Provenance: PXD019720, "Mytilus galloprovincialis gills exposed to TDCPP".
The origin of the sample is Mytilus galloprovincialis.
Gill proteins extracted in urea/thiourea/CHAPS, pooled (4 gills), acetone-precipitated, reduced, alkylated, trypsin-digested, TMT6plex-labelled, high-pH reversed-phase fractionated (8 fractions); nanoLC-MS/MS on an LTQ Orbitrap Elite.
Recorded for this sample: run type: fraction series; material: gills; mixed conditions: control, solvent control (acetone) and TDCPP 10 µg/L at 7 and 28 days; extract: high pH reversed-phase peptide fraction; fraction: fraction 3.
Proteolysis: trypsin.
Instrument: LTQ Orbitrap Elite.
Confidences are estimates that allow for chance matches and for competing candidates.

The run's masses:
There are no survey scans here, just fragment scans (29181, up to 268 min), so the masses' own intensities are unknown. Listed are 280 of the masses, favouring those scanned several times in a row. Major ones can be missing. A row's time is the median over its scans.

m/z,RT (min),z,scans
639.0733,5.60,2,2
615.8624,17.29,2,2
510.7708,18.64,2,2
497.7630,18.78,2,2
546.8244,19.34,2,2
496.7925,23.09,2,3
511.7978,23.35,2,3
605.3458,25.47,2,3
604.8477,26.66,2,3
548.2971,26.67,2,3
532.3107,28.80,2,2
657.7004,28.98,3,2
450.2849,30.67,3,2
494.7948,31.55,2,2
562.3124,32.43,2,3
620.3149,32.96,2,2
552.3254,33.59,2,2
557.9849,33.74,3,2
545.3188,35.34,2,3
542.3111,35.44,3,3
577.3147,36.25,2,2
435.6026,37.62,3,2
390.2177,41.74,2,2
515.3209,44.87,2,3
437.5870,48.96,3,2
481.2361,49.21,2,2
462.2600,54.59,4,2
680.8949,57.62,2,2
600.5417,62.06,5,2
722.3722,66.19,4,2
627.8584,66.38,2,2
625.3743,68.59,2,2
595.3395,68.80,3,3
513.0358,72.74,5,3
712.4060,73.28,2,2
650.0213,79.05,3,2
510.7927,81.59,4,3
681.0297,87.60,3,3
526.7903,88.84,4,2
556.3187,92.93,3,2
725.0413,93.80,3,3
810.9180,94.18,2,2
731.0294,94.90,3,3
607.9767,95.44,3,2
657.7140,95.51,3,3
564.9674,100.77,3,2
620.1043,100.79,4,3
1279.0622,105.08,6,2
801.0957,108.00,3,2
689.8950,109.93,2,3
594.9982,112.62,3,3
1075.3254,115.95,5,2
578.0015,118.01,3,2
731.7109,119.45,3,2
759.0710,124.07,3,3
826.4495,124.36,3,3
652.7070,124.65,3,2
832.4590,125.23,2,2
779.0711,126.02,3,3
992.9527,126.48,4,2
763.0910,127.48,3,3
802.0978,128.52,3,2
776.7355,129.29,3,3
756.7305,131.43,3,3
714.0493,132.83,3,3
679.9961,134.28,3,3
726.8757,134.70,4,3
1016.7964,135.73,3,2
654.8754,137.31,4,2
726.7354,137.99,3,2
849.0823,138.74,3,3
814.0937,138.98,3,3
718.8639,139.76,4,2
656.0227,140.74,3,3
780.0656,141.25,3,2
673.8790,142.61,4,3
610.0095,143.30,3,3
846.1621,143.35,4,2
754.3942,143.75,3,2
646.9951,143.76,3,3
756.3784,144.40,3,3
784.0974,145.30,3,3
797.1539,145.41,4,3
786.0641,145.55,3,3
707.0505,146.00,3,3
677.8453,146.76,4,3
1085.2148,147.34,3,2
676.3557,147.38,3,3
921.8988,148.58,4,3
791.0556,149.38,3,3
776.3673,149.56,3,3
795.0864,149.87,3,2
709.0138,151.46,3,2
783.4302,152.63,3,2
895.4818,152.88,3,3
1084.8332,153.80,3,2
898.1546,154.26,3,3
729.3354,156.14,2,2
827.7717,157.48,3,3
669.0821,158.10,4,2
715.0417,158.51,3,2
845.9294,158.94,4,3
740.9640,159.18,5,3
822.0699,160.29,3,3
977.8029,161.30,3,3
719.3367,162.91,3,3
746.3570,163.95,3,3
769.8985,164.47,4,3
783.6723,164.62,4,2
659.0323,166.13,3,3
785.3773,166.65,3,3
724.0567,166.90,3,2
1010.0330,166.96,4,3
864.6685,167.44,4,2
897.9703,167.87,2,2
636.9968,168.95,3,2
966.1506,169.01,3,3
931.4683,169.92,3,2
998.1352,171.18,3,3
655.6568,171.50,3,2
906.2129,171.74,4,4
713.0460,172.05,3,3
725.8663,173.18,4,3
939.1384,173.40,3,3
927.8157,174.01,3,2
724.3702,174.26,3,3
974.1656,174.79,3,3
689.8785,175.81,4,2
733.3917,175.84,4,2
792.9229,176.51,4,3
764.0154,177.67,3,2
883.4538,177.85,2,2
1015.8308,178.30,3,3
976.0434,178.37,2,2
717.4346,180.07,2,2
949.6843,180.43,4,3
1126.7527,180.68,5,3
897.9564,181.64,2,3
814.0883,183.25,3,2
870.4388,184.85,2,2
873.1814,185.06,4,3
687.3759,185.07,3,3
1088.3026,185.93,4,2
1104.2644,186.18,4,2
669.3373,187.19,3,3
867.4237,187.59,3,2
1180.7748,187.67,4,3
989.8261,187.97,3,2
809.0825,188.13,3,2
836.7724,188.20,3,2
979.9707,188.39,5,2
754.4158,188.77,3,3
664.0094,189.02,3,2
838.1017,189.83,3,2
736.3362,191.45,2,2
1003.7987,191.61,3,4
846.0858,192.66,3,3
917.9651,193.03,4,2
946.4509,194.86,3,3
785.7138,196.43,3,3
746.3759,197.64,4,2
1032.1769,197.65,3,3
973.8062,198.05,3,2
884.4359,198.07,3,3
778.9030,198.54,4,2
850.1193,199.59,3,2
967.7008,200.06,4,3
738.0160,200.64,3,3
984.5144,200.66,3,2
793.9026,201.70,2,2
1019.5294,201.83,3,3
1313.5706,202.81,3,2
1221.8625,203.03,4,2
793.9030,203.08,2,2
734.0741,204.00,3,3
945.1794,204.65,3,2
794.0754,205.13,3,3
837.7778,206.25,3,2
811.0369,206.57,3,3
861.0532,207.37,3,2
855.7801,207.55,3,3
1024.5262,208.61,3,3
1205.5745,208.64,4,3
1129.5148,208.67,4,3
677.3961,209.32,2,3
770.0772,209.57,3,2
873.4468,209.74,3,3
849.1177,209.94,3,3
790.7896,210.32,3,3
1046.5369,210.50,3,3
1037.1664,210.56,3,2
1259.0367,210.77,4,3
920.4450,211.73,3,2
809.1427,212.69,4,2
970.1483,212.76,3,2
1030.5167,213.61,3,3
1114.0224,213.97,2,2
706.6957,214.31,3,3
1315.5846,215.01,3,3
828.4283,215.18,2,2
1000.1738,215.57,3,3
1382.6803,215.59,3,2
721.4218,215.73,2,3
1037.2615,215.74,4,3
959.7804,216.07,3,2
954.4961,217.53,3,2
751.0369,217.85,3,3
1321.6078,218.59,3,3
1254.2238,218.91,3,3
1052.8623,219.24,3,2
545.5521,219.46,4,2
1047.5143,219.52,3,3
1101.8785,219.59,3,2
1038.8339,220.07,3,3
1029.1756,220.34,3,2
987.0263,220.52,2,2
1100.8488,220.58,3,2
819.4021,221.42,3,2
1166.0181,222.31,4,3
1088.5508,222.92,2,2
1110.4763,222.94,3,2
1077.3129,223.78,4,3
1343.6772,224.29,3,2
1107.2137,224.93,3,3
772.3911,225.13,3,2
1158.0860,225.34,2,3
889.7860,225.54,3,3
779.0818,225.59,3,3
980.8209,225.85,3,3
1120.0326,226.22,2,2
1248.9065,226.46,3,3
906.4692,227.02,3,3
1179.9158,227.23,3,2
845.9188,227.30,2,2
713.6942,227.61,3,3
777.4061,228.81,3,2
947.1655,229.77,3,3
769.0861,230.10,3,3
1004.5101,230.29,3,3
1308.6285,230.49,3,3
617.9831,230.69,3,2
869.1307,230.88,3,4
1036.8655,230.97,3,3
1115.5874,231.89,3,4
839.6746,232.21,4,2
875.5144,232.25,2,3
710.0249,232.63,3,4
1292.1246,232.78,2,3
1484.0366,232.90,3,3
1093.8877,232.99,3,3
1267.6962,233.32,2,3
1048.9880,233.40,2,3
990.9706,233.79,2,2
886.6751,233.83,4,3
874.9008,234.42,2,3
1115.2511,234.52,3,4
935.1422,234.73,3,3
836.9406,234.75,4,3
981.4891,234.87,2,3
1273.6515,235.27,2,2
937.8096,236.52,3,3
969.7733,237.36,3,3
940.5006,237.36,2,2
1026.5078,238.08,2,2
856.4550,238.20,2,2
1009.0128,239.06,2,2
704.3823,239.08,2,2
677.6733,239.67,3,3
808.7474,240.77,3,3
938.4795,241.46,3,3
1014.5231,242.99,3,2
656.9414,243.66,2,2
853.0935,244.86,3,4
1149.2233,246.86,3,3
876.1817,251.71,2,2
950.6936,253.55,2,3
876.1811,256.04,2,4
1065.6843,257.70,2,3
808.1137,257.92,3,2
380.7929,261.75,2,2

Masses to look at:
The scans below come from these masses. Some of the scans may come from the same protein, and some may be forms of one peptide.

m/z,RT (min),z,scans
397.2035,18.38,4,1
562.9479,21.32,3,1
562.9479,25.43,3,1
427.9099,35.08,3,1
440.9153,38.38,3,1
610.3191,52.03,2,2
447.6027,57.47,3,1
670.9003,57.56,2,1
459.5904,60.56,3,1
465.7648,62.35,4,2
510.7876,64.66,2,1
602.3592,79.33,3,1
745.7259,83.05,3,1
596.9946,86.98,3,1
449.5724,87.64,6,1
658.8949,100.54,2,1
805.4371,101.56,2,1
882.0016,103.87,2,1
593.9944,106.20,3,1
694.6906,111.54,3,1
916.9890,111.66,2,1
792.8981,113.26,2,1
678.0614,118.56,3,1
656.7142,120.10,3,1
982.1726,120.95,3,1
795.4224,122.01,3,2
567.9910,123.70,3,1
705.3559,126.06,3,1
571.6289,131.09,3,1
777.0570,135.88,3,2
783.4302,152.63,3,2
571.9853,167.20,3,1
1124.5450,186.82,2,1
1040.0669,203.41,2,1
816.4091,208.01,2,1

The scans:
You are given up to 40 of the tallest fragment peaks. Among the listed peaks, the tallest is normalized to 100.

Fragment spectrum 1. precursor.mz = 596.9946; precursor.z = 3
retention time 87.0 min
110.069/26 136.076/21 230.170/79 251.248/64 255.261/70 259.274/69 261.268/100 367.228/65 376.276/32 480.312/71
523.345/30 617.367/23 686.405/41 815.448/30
Assigned peaks:
ion	m/z
y(1)	376.28
y(2)	523.35
y(3)	686.41
y(4)	815.45
b(1)	367.23
b(2)	480.31
b(3)	617.37
immonium H	110.07
immonium Y	136.08
intact tag	230.17
Likeliest peptide: (tmt)-HLHEEVEYFK(tmt)
Probability: 0.99
Protein: Putative C1q domain containing protein MgC1q6 (MgC1q6, F0V443)

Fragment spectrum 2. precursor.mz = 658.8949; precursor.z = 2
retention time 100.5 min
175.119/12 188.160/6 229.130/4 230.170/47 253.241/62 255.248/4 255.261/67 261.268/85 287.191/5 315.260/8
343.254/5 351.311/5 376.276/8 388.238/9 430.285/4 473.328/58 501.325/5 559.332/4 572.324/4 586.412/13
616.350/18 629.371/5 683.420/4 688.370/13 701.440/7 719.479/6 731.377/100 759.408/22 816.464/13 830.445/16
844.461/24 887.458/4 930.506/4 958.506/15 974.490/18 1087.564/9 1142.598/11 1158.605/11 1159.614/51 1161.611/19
Assigned peaks:
ion	m/z
y(1)	376.28
y(2)	473.33
y(3)	586.41
y(4)	701.44
y(5)	816.46
b(1)	287.19
b(2)	388.24
b(3)	501.33
b(4)	616.35
b(5)	731.38
b(6)	844.46
intact tag	230.17
Likeliest peptide: (tmt)-GTIDDIPK(tmt)
Probability: 0.99
Protein: DNA endonuclease RBBP8 (MGAL_10B029839, A0A8B6EYW9)
Likely interfering peptide: (tmt)-LSEEAAQLAR/2 at m/z 658.87, with y(1) 175.12, b(2) 430.29, b(3) 559.33, y(6) 629.37, b(4) 688.37, b(5) 759.41, b(6) 830.45, y(8) 887.46, b(7) 958.51, y(9) 974.49

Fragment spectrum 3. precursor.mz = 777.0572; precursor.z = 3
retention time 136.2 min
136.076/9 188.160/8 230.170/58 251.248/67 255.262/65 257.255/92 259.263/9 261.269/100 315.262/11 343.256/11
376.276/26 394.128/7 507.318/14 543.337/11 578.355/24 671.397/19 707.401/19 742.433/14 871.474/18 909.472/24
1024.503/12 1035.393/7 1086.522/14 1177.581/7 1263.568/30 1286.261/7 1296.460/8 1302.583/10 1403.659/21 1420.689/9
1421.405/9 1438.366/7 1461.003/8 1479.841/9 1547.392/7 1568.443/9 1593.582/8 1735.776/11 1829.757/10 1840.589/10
Assigned peaks:
ion	m/z
y(1)	376.28
y(2)	507.32
y(3)	578.36
y(4)	707.40
y(6)	909.47
y(7)	1024.50
y(9)	1302.58
b(1)	343.26
b(3)	543.34
b(4)	671.40
b(5)	742.43
b(6)	871.47
b(10)	1420.69
b(10)-NH3	1403.66
a(1)	315.26
internal-YDD	394.13
immonium Y	136.08
intact tag	230.17
Likeliest peptide: (tmt)-LAEQAERYDDMAEAMK(tmt)
Probability: 0.99
Protein: 14-3-3 protein epsilon (MGAL_10B065428, A0A8B6HIS2)

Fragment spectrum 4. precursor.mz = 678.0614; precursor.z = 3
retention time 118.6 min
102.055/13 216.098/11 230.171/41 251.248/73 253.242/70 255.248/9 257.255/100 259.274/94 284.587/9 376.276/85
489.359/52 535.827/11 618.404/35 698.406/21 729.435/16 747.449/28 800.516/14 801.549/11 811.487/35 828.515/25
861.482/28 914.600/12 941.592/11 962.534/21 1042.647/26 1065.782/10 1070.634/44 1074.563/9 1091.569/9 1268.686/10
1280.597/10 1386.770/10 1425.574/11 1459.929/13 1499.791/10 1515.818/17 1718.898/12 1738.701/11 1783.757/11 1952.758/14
Assigned peaks:
ion	m/z
y(1)	376.28
y(2)	489.36
y(3)	618.40
y(4)	747.45
y(5)	861.48
y(6)	962.53
y(7)	1091.57
b(5)	828.52
b(6)	941.59
b(7)	1070.63
b(7)^2+	535.83
y(4)-H2O	729.44
y(7)-NH3	1074.56
y(10)-H2O	1386.77
y(11)-H2O	1515.82
b(4)-NH3	698.41
b(5)-NH3	811.49
b(9)-NH3	1268.69
a(5)	800.52
a(7)	1042.65
internal-TN	216.10
immonium E	102.06
intact tag	230.17
Likeliest peptide: (tmt)-LRESLLETNEEIK(tmt)
Probability: 0.99
Protein: Uncharacterized protein (MGAL_10B086824, A0A8B6F9D5)

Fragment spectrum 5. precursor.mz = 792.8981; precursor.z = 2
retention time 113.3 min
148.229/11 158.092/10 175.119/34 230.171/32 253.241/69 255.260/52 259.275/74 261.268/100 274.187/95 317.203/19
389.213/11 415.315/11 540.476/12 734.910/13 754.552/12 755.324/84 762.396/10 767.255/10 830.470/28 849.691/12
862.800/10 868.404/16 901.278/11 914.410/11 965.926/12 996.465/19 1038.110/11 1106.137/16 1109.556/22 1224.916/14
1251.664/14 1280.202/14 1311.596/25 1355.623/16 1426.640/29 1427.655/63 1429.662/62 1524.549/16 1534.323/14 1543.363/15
Assigned peaks:
ion	m/z
y(1)	175.12
y(2)	274.19
y(3)	389.21
y(7)	830.47
b(1)	317.20
b(4)	755.32
b(5)	868.40
b(6)	996.47
b(7)	1109.56
b(9)	1311.60
y(1)-NH3	158.09
intact tag	230.17
Likeliest peptide: (tmt)-SYC(cam)DLQISDVR
Probability: 0.99
Protein: Coatomer subunit delta (MGAL_10B042941, A0A8B6E248)

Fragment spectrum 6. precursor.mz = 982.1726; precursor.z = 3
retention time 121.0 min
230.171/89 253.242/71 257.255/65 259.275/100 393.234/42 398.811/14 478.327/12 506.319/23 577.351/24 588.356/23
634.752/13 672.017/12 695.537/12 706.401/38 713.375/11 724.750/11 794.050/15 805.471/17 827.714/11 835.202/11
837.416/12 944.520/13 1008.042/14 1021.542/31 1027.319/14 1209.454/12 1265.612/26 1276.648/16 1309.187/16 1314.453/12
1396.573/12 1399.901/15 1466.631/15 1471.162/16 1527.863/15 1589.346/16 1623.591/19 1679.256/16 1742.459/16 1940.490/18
Assigned peaks:
ion	m/z
y(19)^2+	1276.65
b(1)	393.23
b(2)	506.32
b(3)	577.35
b(4)	706.40
b(5)	805.47
b(7)	1021.54
b(9)	1265.61
y(3)-CH4SO	588.36
a(2)	478.33
intact tag	230.17
Likeliest peptide: (tmt)-YLAEVTDEDGAEGK(tmt)QEVM(ox)EK(tmt)
Probability: 0.90
Protein: 14-3-3 protein epsilon (MGAL_10B065428, A0A8B6HIS2)

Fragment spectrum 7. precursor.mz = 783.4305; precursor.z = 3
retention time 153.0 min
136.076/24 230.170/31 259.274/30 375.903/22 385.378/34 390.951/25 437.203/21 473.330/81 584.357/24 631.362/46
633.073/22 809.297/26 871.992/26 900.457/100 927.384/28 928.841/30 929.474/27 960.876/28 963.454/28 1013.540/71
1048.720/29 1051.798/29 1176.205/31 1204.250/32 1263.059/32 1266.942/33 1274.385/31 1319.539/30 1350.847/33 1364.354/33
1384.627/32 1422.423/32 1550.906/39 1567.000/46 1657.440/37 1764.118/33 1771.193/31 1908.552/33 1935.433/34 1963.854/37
Assigned peaks:
ion	m/z
y(2)	473.33
b(4)	631.36
b(7)	900.46
b(8)	1013.54
y(3)-NH3	584.36
immonium Y	136.08
intact tag	230.17
Likeliest peptide: (tmt)-AQTTPDGIYTEIVEQPK(tmt)
Probability: 0.90
Protein: RHD domain-containing protein (MGAL_10B092256A, A0A8B6BWC1)

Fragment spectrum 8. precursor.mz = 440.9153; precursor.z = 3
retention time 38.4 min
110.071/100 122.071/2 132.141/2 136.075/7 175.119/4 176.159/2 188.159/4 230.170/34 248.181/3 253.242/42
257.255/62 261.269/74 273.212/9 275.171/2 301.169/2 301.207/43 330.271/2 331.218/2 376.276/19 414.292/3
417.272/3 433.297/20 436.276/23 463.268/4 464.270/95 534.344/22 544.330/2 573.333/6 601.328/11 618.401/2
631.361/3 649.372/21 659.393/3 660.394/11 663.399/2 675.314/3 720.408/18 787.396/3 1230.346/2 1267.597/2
Assigned peaks:
ion	m/z
y(1)	376.28
y(2)	433.30
y(3)	534.34
y(4)	649.37
y(5)	720.41
b(1)	301.21
b(2)	464.27
b(3)	601.33
b(3)^2+	301.17
b(5)	787.40
y(4)-H2O	631.36
a(1)	273.21
a(2)	436.28
a(3)	573.33
immonium H	110.07
immonium Y	136.08
intact tag	230.17
Likeliest peptide: (tmt)-AYHADTGK(tmt)
Probability: 0.99
Protein: Putative C1q domain containing protein MgC1q6 (MgC1q6, F0V443)

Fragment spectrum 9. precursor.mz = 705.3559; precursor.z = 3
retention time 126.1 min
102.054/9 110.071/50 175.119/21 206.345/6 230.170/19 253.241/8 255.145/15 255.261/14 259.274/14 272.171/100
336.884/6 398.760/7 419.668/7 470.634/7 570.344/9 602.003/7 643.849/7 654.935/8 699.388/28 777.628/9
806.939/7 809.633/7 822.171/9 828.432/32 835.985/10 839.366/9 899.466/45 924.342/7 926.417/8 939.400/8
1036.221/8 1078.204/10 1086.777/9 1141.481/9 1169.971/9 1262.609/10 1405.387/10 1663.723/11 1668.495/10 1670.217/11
Assigned peaks:
ion	m/z
y(1)	175.12
y(2)	272.17
b(4)	570.34
b(5)	699.39
b(6)	828.43
b(7)	899.47
y(2)-NH3	255.15
immonium E	102.05
immonium H	110.07
intact tag	230.17
Likeliest peptide: (tmt)-TPAAEEAHFQAMITDPR
Probability: 0.90
Protein: Tripartite motif-containing protein 2/3 (MGAL_10B011758, A0A8B6E6E7)

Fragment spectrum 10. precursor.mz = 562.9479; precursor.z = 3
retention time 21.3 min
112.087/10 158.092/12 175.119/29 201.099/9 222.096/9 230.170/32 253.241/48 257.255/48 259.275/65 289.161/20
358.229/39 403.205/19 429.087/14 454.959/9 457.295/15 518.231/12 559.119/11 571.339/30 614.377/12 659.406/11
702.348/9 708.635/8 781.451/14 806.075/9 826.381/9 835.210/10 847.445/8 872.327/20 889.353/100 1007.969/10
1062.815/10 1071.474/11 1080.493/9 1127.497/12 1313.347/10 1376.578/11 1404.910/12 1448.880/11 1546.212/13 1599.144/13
Assigned peaks:
ion	m/z
y(1)	175.12
y(2)	289.16
y(3)	403.21
y(4)	518.23
y(7)	889.35
b(1)	358.23
b(2)	457.30
b(3)	571.34
y(1)-NH3	158.09
y(7)-NH3	872.33
b(5)-NH3	781.45
immonium R-NH3	112.09
intact tag	230.17
Likeliest peptide: (tmt)-QVNARPC(cam)NN(deam)NNR
Probability: 0.95
Protein: RNA-binding protein Musashi (MGAL_10B036119, A0A8B6D2Y9)

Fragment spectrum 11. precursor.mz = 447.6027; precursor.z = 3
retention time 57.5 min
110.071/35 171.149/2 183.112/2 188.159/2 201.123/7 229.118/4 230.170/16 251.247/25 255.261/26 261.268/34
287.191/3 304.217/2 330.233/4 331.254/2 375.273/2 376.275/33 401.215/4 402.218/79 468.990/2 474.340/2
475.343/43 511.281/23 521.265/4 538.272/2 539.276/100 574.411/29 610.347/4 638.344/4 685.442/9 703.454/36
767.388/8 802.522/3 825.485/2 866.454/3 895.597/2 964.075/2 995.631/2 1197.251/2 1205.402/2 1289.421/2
Assigned peaks:
ion	m/z
y(1)	376.28
y(2)	475.34
y(3)	574.41
y(4)	703.45
y(5)	802.52
b(1)	287.19
b(2)	402.22
b(3)	539.28
b(4)	638.34
b(5)	767.39
b(6)	866.45
y(4)-H2O	685.44
b(3)-H2O	521.27
a(3)	511.28
a(4)	610.35
internal-VE-CO	201.12
internal-VE	229.12
immonium H	110.07
intact tag	230.17
Likeliest peptide: (tmt)-GDHVEVVK(tmt)
Probability: 0.99
Protein: Putative C1q domain containing protein MgC1q6 (MgC1q6, F0V443)

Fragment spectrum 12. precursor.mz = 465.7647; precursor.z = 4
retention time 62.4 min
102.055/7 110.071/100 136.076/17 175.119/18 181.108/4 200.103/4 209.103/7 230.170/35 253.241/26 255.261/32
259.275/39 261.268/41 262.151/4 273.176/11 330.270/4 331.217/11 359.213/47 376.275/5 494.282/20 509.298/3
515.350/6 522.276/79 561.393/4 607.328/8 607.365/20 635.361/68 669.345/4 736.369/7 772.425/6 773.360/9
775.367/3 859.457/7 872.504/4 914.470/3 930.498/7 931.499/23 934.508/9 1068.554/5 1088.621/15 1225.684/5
Assigned peaks:
ion	m/z
y(1)	175.12
y(6)^2+	509.30
y(7)	1088.62
y(8)	1225.68
b(1)	359.21
b(2)	522.28
b(3)	635.36
b(4)	772.43
y(2)-NH3	515.35
y(5)-NH3	872.50
a(1)	331.22
a(2)	494.28
a(3)	607.37
internal-HA-CO	181.11
internal-AQ	200.10
internal-HA	209.10
immonium E	102.06
immonium H	110.07
immonium Y	136.08
intact tag	230.17
Likeliest peptide: (tmt)-EYLHAQEEVK(tmt)R
Probability: 0.99
Protein: 26S proteasome regulatory subunit 6B (MGAL_10B004106, A0A8B6BZU0)

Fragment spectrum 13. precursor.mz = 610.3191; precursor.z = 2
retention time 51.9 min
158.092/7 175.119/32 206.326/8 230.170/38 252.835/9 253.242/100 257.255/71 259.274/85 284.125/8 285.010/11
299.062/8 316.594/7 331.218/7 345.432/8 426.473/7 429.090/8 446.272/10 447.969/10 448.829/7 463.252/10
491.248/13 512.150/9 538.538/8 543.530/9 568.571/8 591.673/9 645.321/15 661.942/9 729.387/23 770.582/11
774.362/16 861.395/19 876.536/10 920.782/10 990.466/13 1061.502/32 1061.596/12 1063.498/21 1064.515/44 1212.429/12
Assigned peaks:
ion	m/z
y(1)	175.12
y(4)	446.27
y(7)	729.39
b(1)	331.22
b(2)	491.25
b(4)	645.32
b(5)	774.36
b(6)	861.40
y(1)-NH3	158.09
a(2)	463.25
internal-PGE	284.13
intact tag	230.17
Likeliest peptide: (tmt)-TC(cam)PGESLAR
Probability: 0.99
Protein: Cytochrome P450, family 2, subfamily J (MGAL_10B006431, A0A8B6BHW6)

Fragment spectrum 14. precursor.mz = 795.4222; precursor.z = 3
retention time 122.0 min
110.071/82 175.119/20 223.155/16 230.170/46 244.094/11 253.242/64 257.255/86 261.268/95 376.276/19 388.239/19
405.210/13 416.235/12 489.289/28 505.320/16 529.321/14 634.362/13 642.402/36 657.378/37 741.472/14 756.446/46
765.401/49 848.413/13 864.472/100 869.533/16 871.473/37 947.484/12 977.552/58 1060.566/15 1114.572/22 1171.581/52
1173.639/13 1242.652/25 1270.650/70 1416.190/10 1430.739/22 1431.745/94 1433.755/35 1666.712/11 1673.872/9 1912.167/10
Assigned peaks:
ion	m/z
y(1)	376.28
y(2)	505.32
y(3)	634.36
y(4)	765.40
y(5)	864.47
y(6)	977.55
b(2)	388.24
b(3)	489.29
b(5)	657.38
b(6)	756.45
b(7)	871.47
b(10)	1171.58
b(11)	1270.65
a(11)	1242.65
internal-DQ	244.09
immonium H	110.07
intact tag	230.17
Likeliest peptide: (tmt)-ASTPAVDQDGVHIVMEEK(tmt)
Probability: 0.99
Protein: Coatomer subunit delta (MGAL_10B042941, A0A8B6E248)

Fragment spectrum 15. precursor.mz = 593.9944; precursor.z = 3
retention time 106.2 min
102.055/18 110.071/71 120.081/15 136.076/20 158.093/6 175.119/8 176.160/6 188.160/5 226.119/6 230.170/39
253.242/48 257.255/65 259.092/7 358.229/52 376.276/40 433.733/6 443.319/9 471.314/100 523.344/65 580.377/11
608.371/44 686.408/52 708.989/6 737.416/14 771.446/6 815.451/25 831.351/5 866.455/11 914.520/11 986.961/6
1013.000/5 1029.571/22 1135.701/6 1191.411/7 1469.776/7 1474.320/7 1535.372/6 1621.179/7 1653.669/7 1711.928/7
Assigned peaks:
ion	m/z
y(1)	376.28
y(2)	523.34
y(3)	686.41
y(4)	815.45
y(5)	914.52
b(1)	358.23
b(2)	471.31
b(3)	608.37
b(4)	737.42
b(5)	866.46
b(5)^2+	433.73
a(2)	443.32
a(3)	580.38
internal-EE	259.09
immonium E	102.06
immonium H	110.07
immonium F	120.08
immonium Y	136.08
intact tag	230.17
Likeliest peptide: (tmt)-QLHEEVEYFK(tmt)
Probability: 0.99
Protein: a variant or close relative of Putative C1q domain containing protein MgC1q6 (MgC1q6, F0V443)

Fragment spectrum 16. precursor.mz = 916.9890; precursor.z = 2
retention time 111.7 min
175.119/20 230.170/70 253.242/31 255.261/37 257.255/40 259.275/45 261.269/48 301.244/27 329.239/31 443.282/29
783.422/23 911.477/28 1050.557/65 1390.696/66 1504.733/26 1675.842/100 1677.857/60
Assigned peaks:
ion	m/z
y(1)	175.12
y(8)	1050.56
y(11)	1390.70
y(12)	1504.73
b(1)	329.24
b(2)	443.28
b(5)	783.42
b(6)	911.48
a(1)	301.24
intact tag	230.17
Likeliest peptide: (tmt)-VNPQDQILYQTER
Probability: 0.90
Protein: DNA endonuclease RBBP8 (MGAL_10B029839, A0A8B6EYW9)

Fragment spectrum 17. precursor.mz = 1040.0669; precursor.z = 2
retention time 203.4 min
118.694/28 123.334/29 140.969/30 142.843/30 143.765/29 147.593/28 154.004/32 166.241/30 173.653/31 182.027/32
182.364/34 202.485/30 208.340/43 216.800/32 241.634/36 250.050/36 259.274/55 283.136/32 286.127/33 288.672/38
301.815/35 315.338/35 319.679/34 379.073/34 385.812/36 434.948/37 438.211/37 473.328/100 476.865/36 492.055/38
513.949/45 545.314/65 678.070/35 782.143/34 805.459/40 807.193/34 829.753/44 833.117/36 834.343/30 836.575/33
Assigned peaks:
ion	m/z
y(2)	473.33
b(3)	545.31
b(5)	805.46
Likeliest peptide: (tmt)-SIDFLDTVEEDIPK(tmt)
Probability: 0.30
Next best: something else (prob. 0.70)
Protein: Radial spoke head protein 9 homolog (MGAL_10B012726, A0A8B6GLW0), if the peptide is right

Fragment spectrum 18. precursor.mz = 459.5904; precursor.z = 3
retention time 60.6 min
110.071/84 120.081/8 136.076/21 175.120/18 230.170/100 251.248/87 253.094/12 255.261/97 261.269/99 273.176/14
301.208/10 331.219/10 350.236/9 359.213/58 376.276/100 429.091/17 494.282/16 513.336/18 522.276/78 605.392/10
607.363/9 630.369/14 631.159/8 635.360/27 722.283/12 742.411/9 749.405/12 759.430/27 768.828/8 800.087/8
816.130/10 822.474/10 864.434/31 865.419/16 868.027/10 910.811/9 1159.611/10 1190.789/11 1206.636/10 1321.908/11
Assigned peaks:
ion	m/z
y(1)	376.28
y(2)	513.34
y(4)	742.41
b(1)	359.21
b(2)	522.28
b(3)	635.36
b(4)	749.41
b(5)	864.43
a(1)	331.22
a(2)	494.28
a(3)	607.36
internal-DH	253.09
immonium H	110.07
immonium Y	136.08
intact tag	230.17
Likeliest peptide: (tmt)-EYLNDHK(tmt)
Probability: 0.99
Protein: EF-hand domain-containing protein (MGAL_10B030447, A0A8B6F888)

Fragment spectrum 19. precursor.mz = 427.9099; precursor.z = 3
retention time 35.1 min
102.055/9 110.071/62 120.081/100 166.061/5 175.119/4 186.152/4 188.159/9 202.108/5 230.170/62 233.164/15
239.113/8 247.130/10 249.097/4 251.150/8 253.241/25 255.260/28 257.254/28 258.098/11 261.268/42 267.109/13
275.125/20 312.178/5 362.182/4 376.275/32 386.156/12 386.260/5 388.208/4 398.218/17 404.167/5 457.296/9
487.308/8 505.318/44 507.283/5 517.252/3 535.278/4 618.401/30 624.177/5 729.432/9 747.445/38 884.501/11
Assigned peaks:
ion	m/z
y(1)	376.28
y(2)	505.32
y(3)	618.40
y(4)	747.45
y(5)	884.50
b(3)	398.22
b(4)	535.28
y(2)-H2O	487.31
y(4)-H2O	729.43
a(2)	233.16
a(4)	507.28
internal-HE-CO	239.11
internal-HH-CO	247.13
internal-HE-H2O	249.10
internal-IH	251.15
internal-HE	267.11
internal-HH	275.13
internal-HHE-H2O	386.16
internal-IHH	388.21
internal-HHE	404.17
internal-IHHE	517.25
immonium E	102.06
immonium H	110.07
immonium F	120.08
intact tag	230.17
Likeliest peptide: FIHHEIEK(tmt)
Probability: 0.99
Protein: Putative C1q domain containing protein MgC1q6 (MgC1q6, F0V443)

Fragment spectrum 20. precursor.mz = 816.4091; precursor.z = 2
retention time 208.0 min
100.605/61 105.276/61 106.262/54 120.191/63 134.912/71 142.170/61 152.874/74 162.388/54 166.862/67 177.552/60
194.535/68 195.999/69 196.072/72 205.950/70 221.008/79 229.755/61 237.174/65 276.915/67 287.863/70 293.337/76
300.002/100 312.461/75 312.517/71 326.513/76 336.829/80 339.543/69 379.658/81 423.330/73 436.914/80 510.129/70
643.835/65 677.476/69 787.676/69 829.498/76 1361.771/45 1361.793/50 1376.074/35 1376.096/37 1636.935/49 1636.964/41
Assigned peaks: -
Likeliest peptide: unknown

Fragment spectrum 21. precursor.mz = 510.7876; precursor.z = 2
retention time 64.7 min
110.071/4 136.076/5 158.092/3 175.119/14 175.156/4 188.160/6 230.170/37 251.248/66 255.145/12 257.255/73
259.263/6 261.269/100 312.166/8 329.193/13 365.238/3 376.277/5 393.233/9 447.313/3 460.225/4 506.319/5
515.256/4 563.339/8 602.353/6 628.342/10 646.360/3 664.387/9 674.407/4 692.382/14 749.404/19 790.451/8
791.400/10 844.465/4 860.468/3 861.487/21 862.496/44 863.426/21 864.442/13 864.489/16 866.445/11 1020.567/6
Assigned peaks:
ion	m/z
y(1)	175.12
y(3)	329.19
y(5)	515.26
y(6)	628.34
b(1)	393.23
b(2)	506.32
b(3)	563.34
b(4)	692.38
b(5)	749.40
y(1)-NH3	158.09
y(2)-NH3	255.15
y(3)-NH3	312.17
a(1)	365.24
a(4)	664.39
precursor	1020.57
immonium Y	136.08
intact tag	230.17
Likeliest peptide: (tmt)-YLGEGPR
Probability: 0.99
Protein: 26S proteasome regulatory subunit 6B (MGAL_10B004106, A0A8B6BZU0)

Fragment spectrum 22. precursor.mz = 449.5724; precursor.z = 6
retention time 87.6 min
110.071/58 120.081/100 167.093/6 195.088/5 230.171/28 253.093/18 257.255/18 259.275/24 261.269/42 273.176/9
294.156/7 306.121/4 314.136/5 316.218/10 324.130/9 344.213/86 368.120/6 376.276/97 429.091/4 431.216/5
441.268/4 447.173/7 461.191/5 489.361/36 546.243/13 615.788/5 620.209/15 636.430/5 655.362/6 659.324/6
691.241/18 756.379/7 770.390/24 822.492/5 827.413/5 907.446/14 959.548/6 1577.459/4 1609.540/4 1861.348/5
Assigned peaks:
ion	m/z
y(1)	376.28
y(2)	489.36
y(3)	636.43
y(5)	822.49
y(6)	959.55
b(1)	344.21
b(2)	441.27
b(4)	655.36
b(5)	770.39
b(6)	907.45
b(9)^2+	615.79
a(1)	316.22
internal-GH-CO	167.09
internal-GH	195.09
internal-DH	253.09
internal-VGH	294.16
internal-HDA	324.13
internal-DDH	368.12
internal-VGHH	431.22
internal-GHHD	447.17
internal-HHDA	461.19
immonium H	110.07
immonium F	120.08
intact tag	230.17
Likeliest peptide: (tmt)-NPVDDHHDAPIVGHHDAFLK(tmt)
Probability: 0.99
Protein: Putative C1q domain containing protein MgC1q6 (MgC1q6, F0V443)

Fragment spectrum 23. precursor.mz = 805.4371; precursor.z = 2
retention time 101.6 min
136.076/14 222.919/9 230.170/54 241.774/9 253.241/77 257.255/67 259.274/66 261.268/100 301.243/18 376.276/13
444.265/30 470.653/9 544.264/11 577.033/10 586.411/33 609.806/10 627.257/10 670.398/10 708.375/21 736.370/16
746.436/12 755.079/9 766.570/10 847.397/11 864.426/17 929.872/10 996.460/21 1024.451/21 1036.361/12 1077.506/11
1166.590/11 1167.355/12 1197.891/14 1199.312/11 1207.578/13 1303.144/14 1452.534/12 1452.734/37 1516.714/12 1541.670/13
Assigned peaks:
ion	m/z
y(1)	376.28
y(3)	586.41
y(4)	746.44
y(7)	1166.59
b(2)	444.27
b(4)	736.37
b(5)	864.43
b(6)	1024.45
b(5)-NH3	847.40
a(1)	301.24
a(4)	708.38
a(6)	996.46
immonium Y	136.08
intact tag	230.17
Likeliest peptide: (tmt)-VDYEQC(cam)PIK(tmt)
Probability: 0.99
Protein: non-specific serine/threonine protein kinase (MGAL_10B001081, A0A8B6HD03)

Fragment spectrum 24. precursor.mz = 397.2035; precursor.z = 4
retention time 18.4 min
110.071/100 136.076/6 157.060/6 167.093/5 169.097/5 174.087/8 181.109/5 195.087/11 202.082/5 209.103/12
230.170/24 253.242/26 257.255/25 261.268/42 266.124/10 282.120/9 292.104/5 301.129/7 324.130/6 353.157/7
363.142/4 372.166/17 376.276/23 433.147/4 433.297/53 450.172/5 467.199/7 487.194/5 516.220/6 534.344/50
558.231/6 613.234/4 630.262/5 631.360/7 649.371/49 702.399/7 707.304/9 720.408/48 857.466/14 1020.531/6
Against scan 8, the neutral mass is about 265.06 Da heavier. Recurring here: scan 8's y(1), y(2), y(3), y(4) and y(5).
Assigned peaks:
ion	m/z
y(1)	376.28
y(2)	433.30
y(3)	534.34
y(4)	649.37
y(5)	720.41
y(6)	857.47
y(7)	1020.53
y(4)-H2O	631.36
y(5)-H2O	702.40
internal-GH-CO	167.09
internal-NS-CO	174.09
internal-HA-CO	181.11
internal-GH	195.09
internal-NS	202.08
internal-HA	209.10
internal-GHA	266.12
internal-SGH	282.12
internal-YH	301.13
internal-HAD	324.13
internal-SGHA	353.16
internal-HAY	372.17
internal-YHAD	487.19
immonium H	110.07
immonium Y	136.08
intact tag	230.17
Likeliest peptide: VNSGHAYHADTGK(tmt)
Probability: 0.99
Protein: Putative C1q domain containing protein MgC1q6 (MgC1q6, F0V443)

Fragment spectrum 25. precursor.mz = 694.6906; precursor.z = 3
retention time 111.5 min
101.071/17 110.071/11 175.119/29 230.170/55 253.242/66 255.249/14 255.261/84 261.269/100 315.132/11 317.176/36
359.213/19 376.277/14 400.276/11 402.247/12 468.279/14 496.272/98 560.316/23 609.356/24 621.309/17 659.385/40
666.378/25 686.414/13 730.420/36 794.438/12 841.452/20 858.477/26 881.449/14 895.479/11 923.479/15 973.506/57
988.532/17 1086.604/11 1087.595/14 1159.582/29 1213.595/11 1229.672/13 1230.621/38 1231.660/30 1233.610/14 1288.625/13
Assigned peaks:
ion	m/z
y(1)	175.12
y(5)	560.32
y(6)	659.39
y(7)	730.42
y(8)	858.48
y(9)	973.51
y(10)	1159.58
y(11)	1288.63
b(1)	359.21
b(2)	496.27
b(3)	609.36
b(4)	666.38
b(5)	794.44
b(6)	923.48
y(8)-NH3	841.45
a(2)	468.28
a(6)	895.48
internal-GQE	315.13
immonium Q	101.07
immonium H	110.07
intact tag	230.17
Likeliest peptide: (tmt)-EHIGQEWDQAVNTAVR
Probability: 0.99
Protein: Erythrocyte membrane protein band 4.1 (MGAL_10B051816, A0A8B6ENJ2)

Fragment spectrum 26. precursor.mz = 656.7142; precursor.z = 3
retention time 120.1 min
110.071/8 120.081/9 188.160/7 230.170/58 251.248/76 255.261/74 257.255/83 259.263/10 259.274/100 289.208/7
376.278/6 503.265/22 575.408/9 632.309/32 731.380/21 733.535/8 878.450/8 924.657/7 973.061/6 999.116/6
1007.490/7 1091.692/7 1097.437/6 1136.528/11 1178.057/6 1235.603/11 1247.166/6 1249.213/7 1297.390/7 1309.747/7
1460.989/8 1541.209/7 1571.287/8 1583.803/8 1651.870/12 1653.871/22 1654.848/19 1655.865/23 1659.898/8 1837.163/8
Assigned peaks:
ion	m/z
y(1)	376.28
y(2)	733.54
b(3)	503.27
b(4)	632.31
b(5)	731.38
b(6)	878.45
b(7)	1007.49
b(8)	1136.53
b(9)	1235.60
a(1)	289.21
immonium F	120.08
intact tag	230.17
Likeliest peptide: (tmt)-SADEVFEEVK(tmt)K(tmt)
Probability: 0.99
Protein: UMP-CMP kinase (MGAL_10B055101, A0A8B6DMU9)

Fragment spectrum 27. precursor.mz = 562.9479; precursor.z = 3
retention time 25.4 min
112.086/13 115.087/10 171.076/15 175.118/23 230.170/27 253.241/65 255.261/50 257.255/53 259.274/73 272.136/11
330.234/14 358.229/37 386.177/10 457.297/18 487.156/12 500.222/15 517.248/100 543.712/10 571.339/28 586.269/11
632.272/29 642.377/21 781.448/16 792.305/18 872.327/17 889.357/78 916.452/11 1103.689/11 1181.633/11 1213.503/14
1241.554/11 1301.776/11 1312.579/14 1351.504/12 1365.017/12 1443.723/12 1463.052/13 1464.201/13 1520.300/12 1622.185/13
The same precursor as scan 10, but 4 min later. A modification may sit on another residue here, which would move the fragments between the two sites. The peaks in common include that scan's b(1), b(2), b(3), y(1) and y(7).
Assigned peaks:
ion	m/z
y(1)	175.12
y(4)	517.25
y(5)	632.27
y(6)	792.31
y(7)	889.36
b(1)	358.23
b(2)	457.30
b(3)	571.34
b(4)	642.38
y(2)-NH3	272.14
y(3)-NH3	386.18
y(4)-NH3	500.22
y(7)-NH3	872.33
y(10)-NH3	1213.50
y(11)-NH3	1312.58
b(5)-NH3	781.45
a(1)	330.23
internal-PC(cam)N(deam)N	487.16
immonium R-NH3	112.09
intact tag	230.17
Likeliest peptide: (tmt)-QVNARPC(cam)N(deam)NNNR
Probability: 0.99
Protein: RNA-binding protein Musashi (MGAL_10B036119, A0A8B6D2Y9)

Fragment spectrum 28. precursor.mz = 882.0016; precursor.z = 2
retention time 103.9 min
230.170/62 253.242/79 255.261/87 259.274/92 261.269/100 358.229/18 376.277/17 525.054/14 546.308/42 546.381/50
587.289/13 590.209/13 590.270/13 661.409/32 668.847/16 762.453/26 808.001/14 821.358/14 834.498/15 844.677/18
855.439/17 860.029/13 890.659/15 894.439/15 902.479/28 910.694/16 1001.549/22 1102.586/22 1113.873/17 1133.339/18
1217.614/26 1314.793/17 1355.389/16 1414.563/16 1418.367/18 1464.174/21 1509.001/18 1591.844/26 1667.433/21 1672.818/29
Assigned peaks:
ion	m/z
y(1)	376.28
y(3)	546.38
y(4)	661.41
y(5)	762.45
b(1)	358.23
b(3)	546.31
b(7)	902.48
b(8)	1001.55
b(9)	1102.59
b(10)	1217.61
intact tag	230.17
Likeliest peptide: (tmt)-QSTLGEGVTN(deam)GIK(tmt)
Probability: 0.99
Protein: Uncharacterized protein (MGAL_10B080772, A0A8B6E1M7)

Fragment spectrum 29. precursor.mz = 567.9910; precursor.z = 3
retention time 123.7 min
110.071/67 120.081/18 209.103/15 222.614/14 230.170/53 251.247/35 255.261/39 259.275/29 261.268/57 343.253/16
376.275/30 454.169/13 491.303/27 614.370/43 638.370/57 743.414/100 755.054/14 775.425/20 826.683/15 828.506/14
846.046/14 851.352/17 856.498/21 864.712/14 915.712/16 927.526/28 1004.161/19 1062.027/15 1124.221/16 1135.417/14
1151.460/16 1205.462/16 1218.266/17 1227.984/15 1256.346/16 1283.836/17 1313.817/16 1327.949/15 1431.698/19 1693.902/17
Assigned peaks:
ion	m/z
y(1)	376.28
y(2)	491.30
y(3)	638.37
y(4)	775.43
b(1)	343.25
b(4)	614.37
b(5)	743.41
b(6)	856.50
b(7)	927.53
a(6)	828.51
internal-AH	209.10
immonium H	110.07
immonium F	120.08
intact tag	230.17
Likeliest peptide: (tmt)-IAAEEIAHFDK(tmt)
Probability: 0.99
Protein: Putative C1q domain containing protein MgC1q6 (MgC1q6, F0V443)

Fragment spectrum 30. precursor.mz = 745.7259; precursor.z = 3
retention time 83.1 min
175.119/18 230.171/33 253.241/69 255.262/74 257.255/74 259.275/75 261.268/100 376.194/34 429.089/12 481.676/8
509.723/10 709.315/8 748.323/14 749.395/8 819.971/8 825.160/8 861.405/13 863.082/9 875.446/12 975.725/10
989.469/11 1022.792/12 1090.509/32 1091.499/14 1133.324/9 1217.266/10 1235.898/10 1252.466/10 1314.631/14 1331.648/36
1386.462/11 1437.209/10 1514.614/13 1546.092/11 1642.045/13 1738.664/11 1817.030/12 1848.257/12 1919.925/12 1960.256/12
Assigned peaks:
ion	m/z
y(1)	175.12
y(3)	376.19
y(6)	748.32
y(7)	861.41
y(8)	989.47
y(9)	1090.51
y(11)	1331.65
y(11)-NH3	1314.63
intact tag	230.17
Likeliest peptide: (tmt)-DSK(tmt)DQITQLQEDNSR
Probability: 0.99
Protein: Pre-mRNA-splicing regulator WTAP (MGAL_10B071733, A0A8B6BUD6)

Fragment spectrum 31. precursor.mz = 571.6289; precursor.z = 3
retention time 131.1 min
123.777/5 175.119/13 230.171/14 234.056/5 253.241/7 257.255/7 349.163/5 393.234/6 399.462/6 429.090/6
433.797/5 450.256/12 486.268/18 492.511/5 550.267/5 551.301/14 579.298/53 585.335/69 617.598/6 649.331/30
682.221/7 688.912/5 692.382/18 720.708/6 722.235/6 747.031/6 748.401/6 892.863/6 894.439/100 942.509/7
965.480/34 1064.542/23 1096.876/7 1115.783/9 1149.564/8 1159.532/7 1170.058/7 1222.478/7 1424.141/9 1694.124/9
Assigned peaks:
ion	m/z
y(1)	175.12
y(4)	550.27
y(5)	649.33
y(6)	748.40
b(1)	393.23
b(2)	450.26
b(3)	579.30
b(4)	692.38
b(6)	894.44
b(7)	965.48
b(8)	1064.54
y(4)-CH4SO	486.27
y(5)-CH4SO	585.34
a(3)	551.30
intact tag	230.17
Likeliest peptide: (tmt)-YGELSDAVVIM(ox)DR
Probability: 0.99
Protein: RNA-binding protein Musashi (MGAL_10B036119, A0A8B6D2Y9)

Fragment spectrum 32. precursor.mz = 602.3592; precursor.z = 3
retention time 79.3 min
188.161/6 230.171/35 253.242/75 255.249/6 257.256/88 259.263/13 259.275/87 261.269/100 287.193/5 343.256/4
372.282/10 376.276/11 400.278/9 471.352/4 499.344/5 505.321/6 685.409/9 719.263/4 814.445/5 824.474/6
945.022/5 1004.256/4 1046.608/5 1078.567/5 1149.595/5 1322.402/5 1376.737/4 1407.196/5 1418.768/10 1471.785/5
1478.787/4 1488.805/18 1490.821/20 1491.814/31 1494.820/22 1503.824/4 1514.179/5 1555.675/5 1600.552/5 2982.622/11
Assigned peaks:
ion	m/z
y(1)	376.28
y(2)	505.32
b(1)	287.19
b(2)	400.28
b(3)	499.34
b(5)	685.41
b(6)	814.45
a(2)	372.28
a(3)	471.35
intact tag	230.17
Likeliest peptide: (tmt)-GLVADEEK(tmt)EK(tmt)
Probability: 0.90
Protein: Splicing factor 3A subunit 1 (MGAL_10B032753, A0A8B6DE93)

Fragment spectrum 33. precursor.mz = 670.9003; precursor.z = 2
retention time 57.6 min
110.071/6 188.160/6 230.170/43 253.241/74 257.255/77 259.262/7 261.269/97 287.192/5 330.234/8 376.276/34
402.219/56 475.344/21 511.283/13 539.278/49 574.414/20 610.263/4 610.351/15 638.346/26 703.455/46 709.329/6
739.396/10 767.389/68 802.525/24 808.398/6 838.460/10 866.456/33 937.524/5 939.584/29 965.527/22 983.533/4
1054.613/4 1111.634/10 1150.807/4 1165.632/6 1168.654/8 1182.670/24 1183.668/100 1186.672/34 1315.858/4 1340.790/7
Same neutral mass as scan 11, in a different charge state and at about the same time. Recurring here: that scan's b(4), b(5), b(6), y(1), y(2), y(3), y(4) and y(5).
Assigned peaks:
ion	m/z
y(1)	376.28
y(2)	475.34
y(3)	574.41
y(4)	703.46
y(5)	802.53
y(6)	939.58
y(7)	1054.61
b(1)	287.19
b(2)	402.22
b(3)	539.28
b(4)	638.35
b(5)	767.39
b(6)	866.46
b(7)	965.53
a(3)	511.28
a(4)	610.35
a(5)	739.40
a(6)	838.46
precursor	1340.79
immonium H	110.07
intact tag	230.17
Likeliest peptide: (tmt)-GDHVEVVK(tmt)
Probability: 0.99
Protein: Putative C1q domain containing protein MgC1q6 (MgC1q6, F0V443)

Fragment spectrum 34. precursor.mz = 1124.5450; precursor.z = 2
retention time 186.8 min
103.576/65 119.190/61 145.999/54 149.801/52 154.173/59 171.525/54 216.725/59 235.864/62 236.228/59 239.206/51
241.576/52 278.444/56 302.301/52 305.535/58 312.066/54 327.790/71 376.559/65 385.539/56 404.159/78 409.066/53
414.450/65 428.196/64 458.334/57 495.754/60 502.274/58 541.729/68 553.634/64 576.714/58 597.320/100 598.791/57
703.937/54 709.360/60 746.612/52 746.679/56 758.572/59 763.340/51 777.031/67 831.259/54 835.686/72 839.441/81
Assigned peaks:
ion	m/z
y(6)	763.34
b(3)	597.32
b(5)	839.44
y(3)-NH3	404.16
Likeliest peptide: (tmt)-GYFIEPTVFSDVNEDMR
Probability: 0.60
Next best: something else (prob. 0.40)
Protein: Omega-crystallin (MGAL_10B023521, A0A8B6GKQ4), if the peptide is right

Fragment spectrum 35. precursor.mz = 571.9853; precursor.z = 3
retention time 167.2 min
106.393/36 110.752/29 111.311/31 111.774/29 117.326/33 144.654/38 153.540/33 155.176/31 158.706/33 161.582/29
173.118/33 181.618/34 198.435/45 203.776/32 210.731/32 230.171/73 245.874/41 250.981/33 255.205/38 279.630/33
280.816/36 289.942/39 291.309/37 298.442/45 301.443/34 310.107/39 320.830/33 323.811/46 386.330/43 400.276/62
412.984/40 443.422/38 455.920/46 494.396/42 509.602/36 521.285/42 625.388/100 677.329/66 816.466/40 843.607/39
Assigned peaks:
ion	m/z
y(5)	677.33
b(2)	400.28
b(5)	625.39
intact tag	230.17
Likeliest peptide: (tmt)-GLPAGLAEVEMIER
Probability: 0.60
Next best: something else (prob. 0.40)
Protein: Cilia- and flagella-associated protein 91 (MGAL_10B051576, A0A8B6EW69), if the peptide is right

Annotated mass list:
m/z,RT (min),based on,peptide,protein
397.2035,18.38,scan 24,VNSGHAYHADTGK(tmt),MgC1q6
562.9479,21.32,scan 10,(tmt)-QVNARPC(cam)NN(deam)NNR,RNA-binding protein Musashi (A0A8B6D2Y9)
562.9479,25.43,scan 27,(tmt)-QVNARPC(cam)N(deam)NNNR,RNA-binding protein Musashi (A0A8B6D2Y9)
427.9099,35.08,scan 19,FIHHEIEK(tmt),MgC1q6
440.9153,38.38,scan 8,(tmt)-AYHADTGK(tmt),MgC1q6
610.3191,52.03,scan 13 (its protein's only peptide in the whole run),(tmt)-TC(cam)PGESLAR,"Cytochrome P450, family 2, subfamily J (A0A8B6BHW6) (rests on one peptide)"
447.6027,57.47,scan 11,(tmt)-GDHVEVVK(tmt),MgC1q6
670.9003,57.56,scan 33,(tmt)-GDHVEVVK(tmt),MgC1q6
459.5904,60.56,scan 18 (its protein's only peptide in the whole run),(tmt)-EYLNDHK(tmt),EF-hand domain-containing protein (A0A8B6F888) (rests on one peptide)
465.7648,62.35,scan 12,(tmt)-EYLHAQEEVK(tmt)R,26S proteasome regulatory subunit 6B (A0A8B6BZU0)
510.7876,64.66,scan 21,(tmt)-YLGEGPR,26S proteasome regulatory subunit 6B (A0A8B6BZU0)
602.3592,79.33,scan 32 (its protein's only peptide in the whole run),(tmt)-GLVADEEK(tmt)EK(tmt),Splicing factor 3A subunit 1 (A0A8B6DE93) (rests on one peptide)
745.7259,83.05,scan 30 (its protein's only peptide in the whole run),(tmt)-DSK(tmt)DQITQLQEDNSR,Pre-mRNA-splicing regulator WTAP (A0A8B6BUD6) (rests on one peptide)
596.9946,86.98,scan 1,(tmt)-HLHEEVEYFK(tmt),MgC1q6
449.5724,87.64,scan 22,(tmt)-NPVDDHHDAPIVGHHDAFLK(tmt),MgC1q6
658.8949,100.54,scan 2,(tmt)-GTIDDIPK(tmt),DNA endonuclease RBBP8 (A0A8B6EYW9)
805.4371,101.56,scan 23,(tmt)-VDYEQC(cam)PIK(tmt),non-specific serine/threonine protein kinase (A0A8B6HD03)
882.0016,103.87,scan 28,(tmt)-QSTLGEGVTN(deam)GIK(tmt),Uncharacterized protein (A0A8B6E1M7)
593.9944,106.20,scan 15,(tmt)-QLHEEVEYFK(tmt),a variant or close relative of MgC1q6
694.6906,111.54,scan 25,(tmt)-EHIGQEWDQAVNTAVR,Erythrocyte membrane protein band 4.1 (A0A8B6ENJ2)
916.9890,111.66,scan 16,(tmt)-VNPQDQILYQTER,DNA endonuclease RBBP8 (A0A8B6EYW9)
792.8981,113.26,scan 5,(tmt)-SYC(cam)DLQISDVR,Coatomer subunit delta (A0A8B6E248)
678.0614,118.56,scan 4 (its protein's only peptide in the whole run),(tmt)-LRESLLETNEEIK(tmt),Uncharacterized protein (A0A8B6F9D5) (rests on one peptide)
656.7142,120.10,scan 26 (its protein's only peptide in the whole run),(tmt)-SADEVFEEVK(tmt)K(tmt),UMP-CMP kinase (A0A8B6DMU9) (rests on one peptide)
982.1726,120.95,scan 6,(tmt)-YLAEVTDEDGAEGK(tmt)QEVM(ox)EK(tmt),14-3-3 protein epsilon (A0A8B6HIS2)
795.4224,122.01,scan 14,(tmt)-ASTPAVDQDGVHIVMEEK(tmt),Coatomer subunit delta (A0A8B6E248)
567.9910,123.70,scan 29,(tmt)-IAAEEIAHFDK(tmt),MgC1q6
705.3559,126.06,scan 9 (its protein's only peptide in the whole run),(tmt)-TPAAEEAHFQAMITDPR,Tripartite motif-containing protein 2/3 (A0A8B6E6E7) (rests on one peptide)
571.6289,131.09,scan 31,(tmt)-YGELSDAVVIM(ox)DR,RNA-binding protein Musashi (A0A8B6D2Y9)
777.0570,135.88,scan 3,(tmt)-LAEQAERYDDMAEAMK(tmt),14-3-3 protein epsilon (A0A8B6HIS2)
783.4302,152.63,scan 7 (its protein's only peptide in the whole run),(tmt)-AQTTPDGIYTEIVEQPK(tmt),RHD domain-containing protein (A0A8B6BWC1) (rests on one peptide)
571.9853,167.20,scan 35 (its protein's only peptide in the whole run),(tmt)-GLPAGLAEVEMIER (uncertain),"Cilia- and flagella-associated protein 91 (A0A8B6EW69), if the peptide is right (rests on one peptide)"
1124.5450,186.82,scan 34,(tmt)-GYFIEPTVFSDVNEDMR (uncertain),"Omega-crystallin (A0A8B6GKQ4), if the peptide is right"
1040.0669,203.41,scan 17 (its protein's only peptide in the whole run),(tmt)-SIDFLDTVEEDIPK(tmt) (only a guess),"Radial spoke head protein 9 homolog (A0A8B6GLW0), if the peptide is right (rests on one peptide)"
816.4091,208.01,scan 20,unassigned,-

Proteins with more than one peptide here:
- Scans 1, 8, 11, 15, 19, 22, 24, 29 and 33: 8 peptides of Putative C1q domain containing protein MgC1q6 (MgC1q6, F0V443) or of its close relatives.
- Scans 2 and 16: 2 peptides of DNA endonuclease RBBP8 (MGAL_10B029839, A0A8B6EYW9). These scans cover residues 78-90 and 202-209 of its 1150 residues.
- Scans 3 and 6: 2 peptides of 14-3-3 protein epsilon (MGAL_10B065428, A0A8B6HIS2). These scans cover residues 19-34 and 140-159 of its 260 residues.
- Scans 5 and 14: 2 peptides of Coatomer subunit delta (MGAL_10B042941, A0A8B6E248). These scans cover residues 284-301 and 497-507 of its 531 residues.
- Scans 10, 27 and 31: 2 peptides of RNA-binding protein Musashi (MGAL_10B036119, A0A8B6D2Y9). These scans cover residues 31-43 and 77-88 of its 88 residues.
- Scans 12 and 21: 2 peptides of 26S proteasome regulatory subunit 6B (MGAL_10B004106, A0A8B6BZU0). These scans cover residues 70-80 and 238-244 of its 417 residues.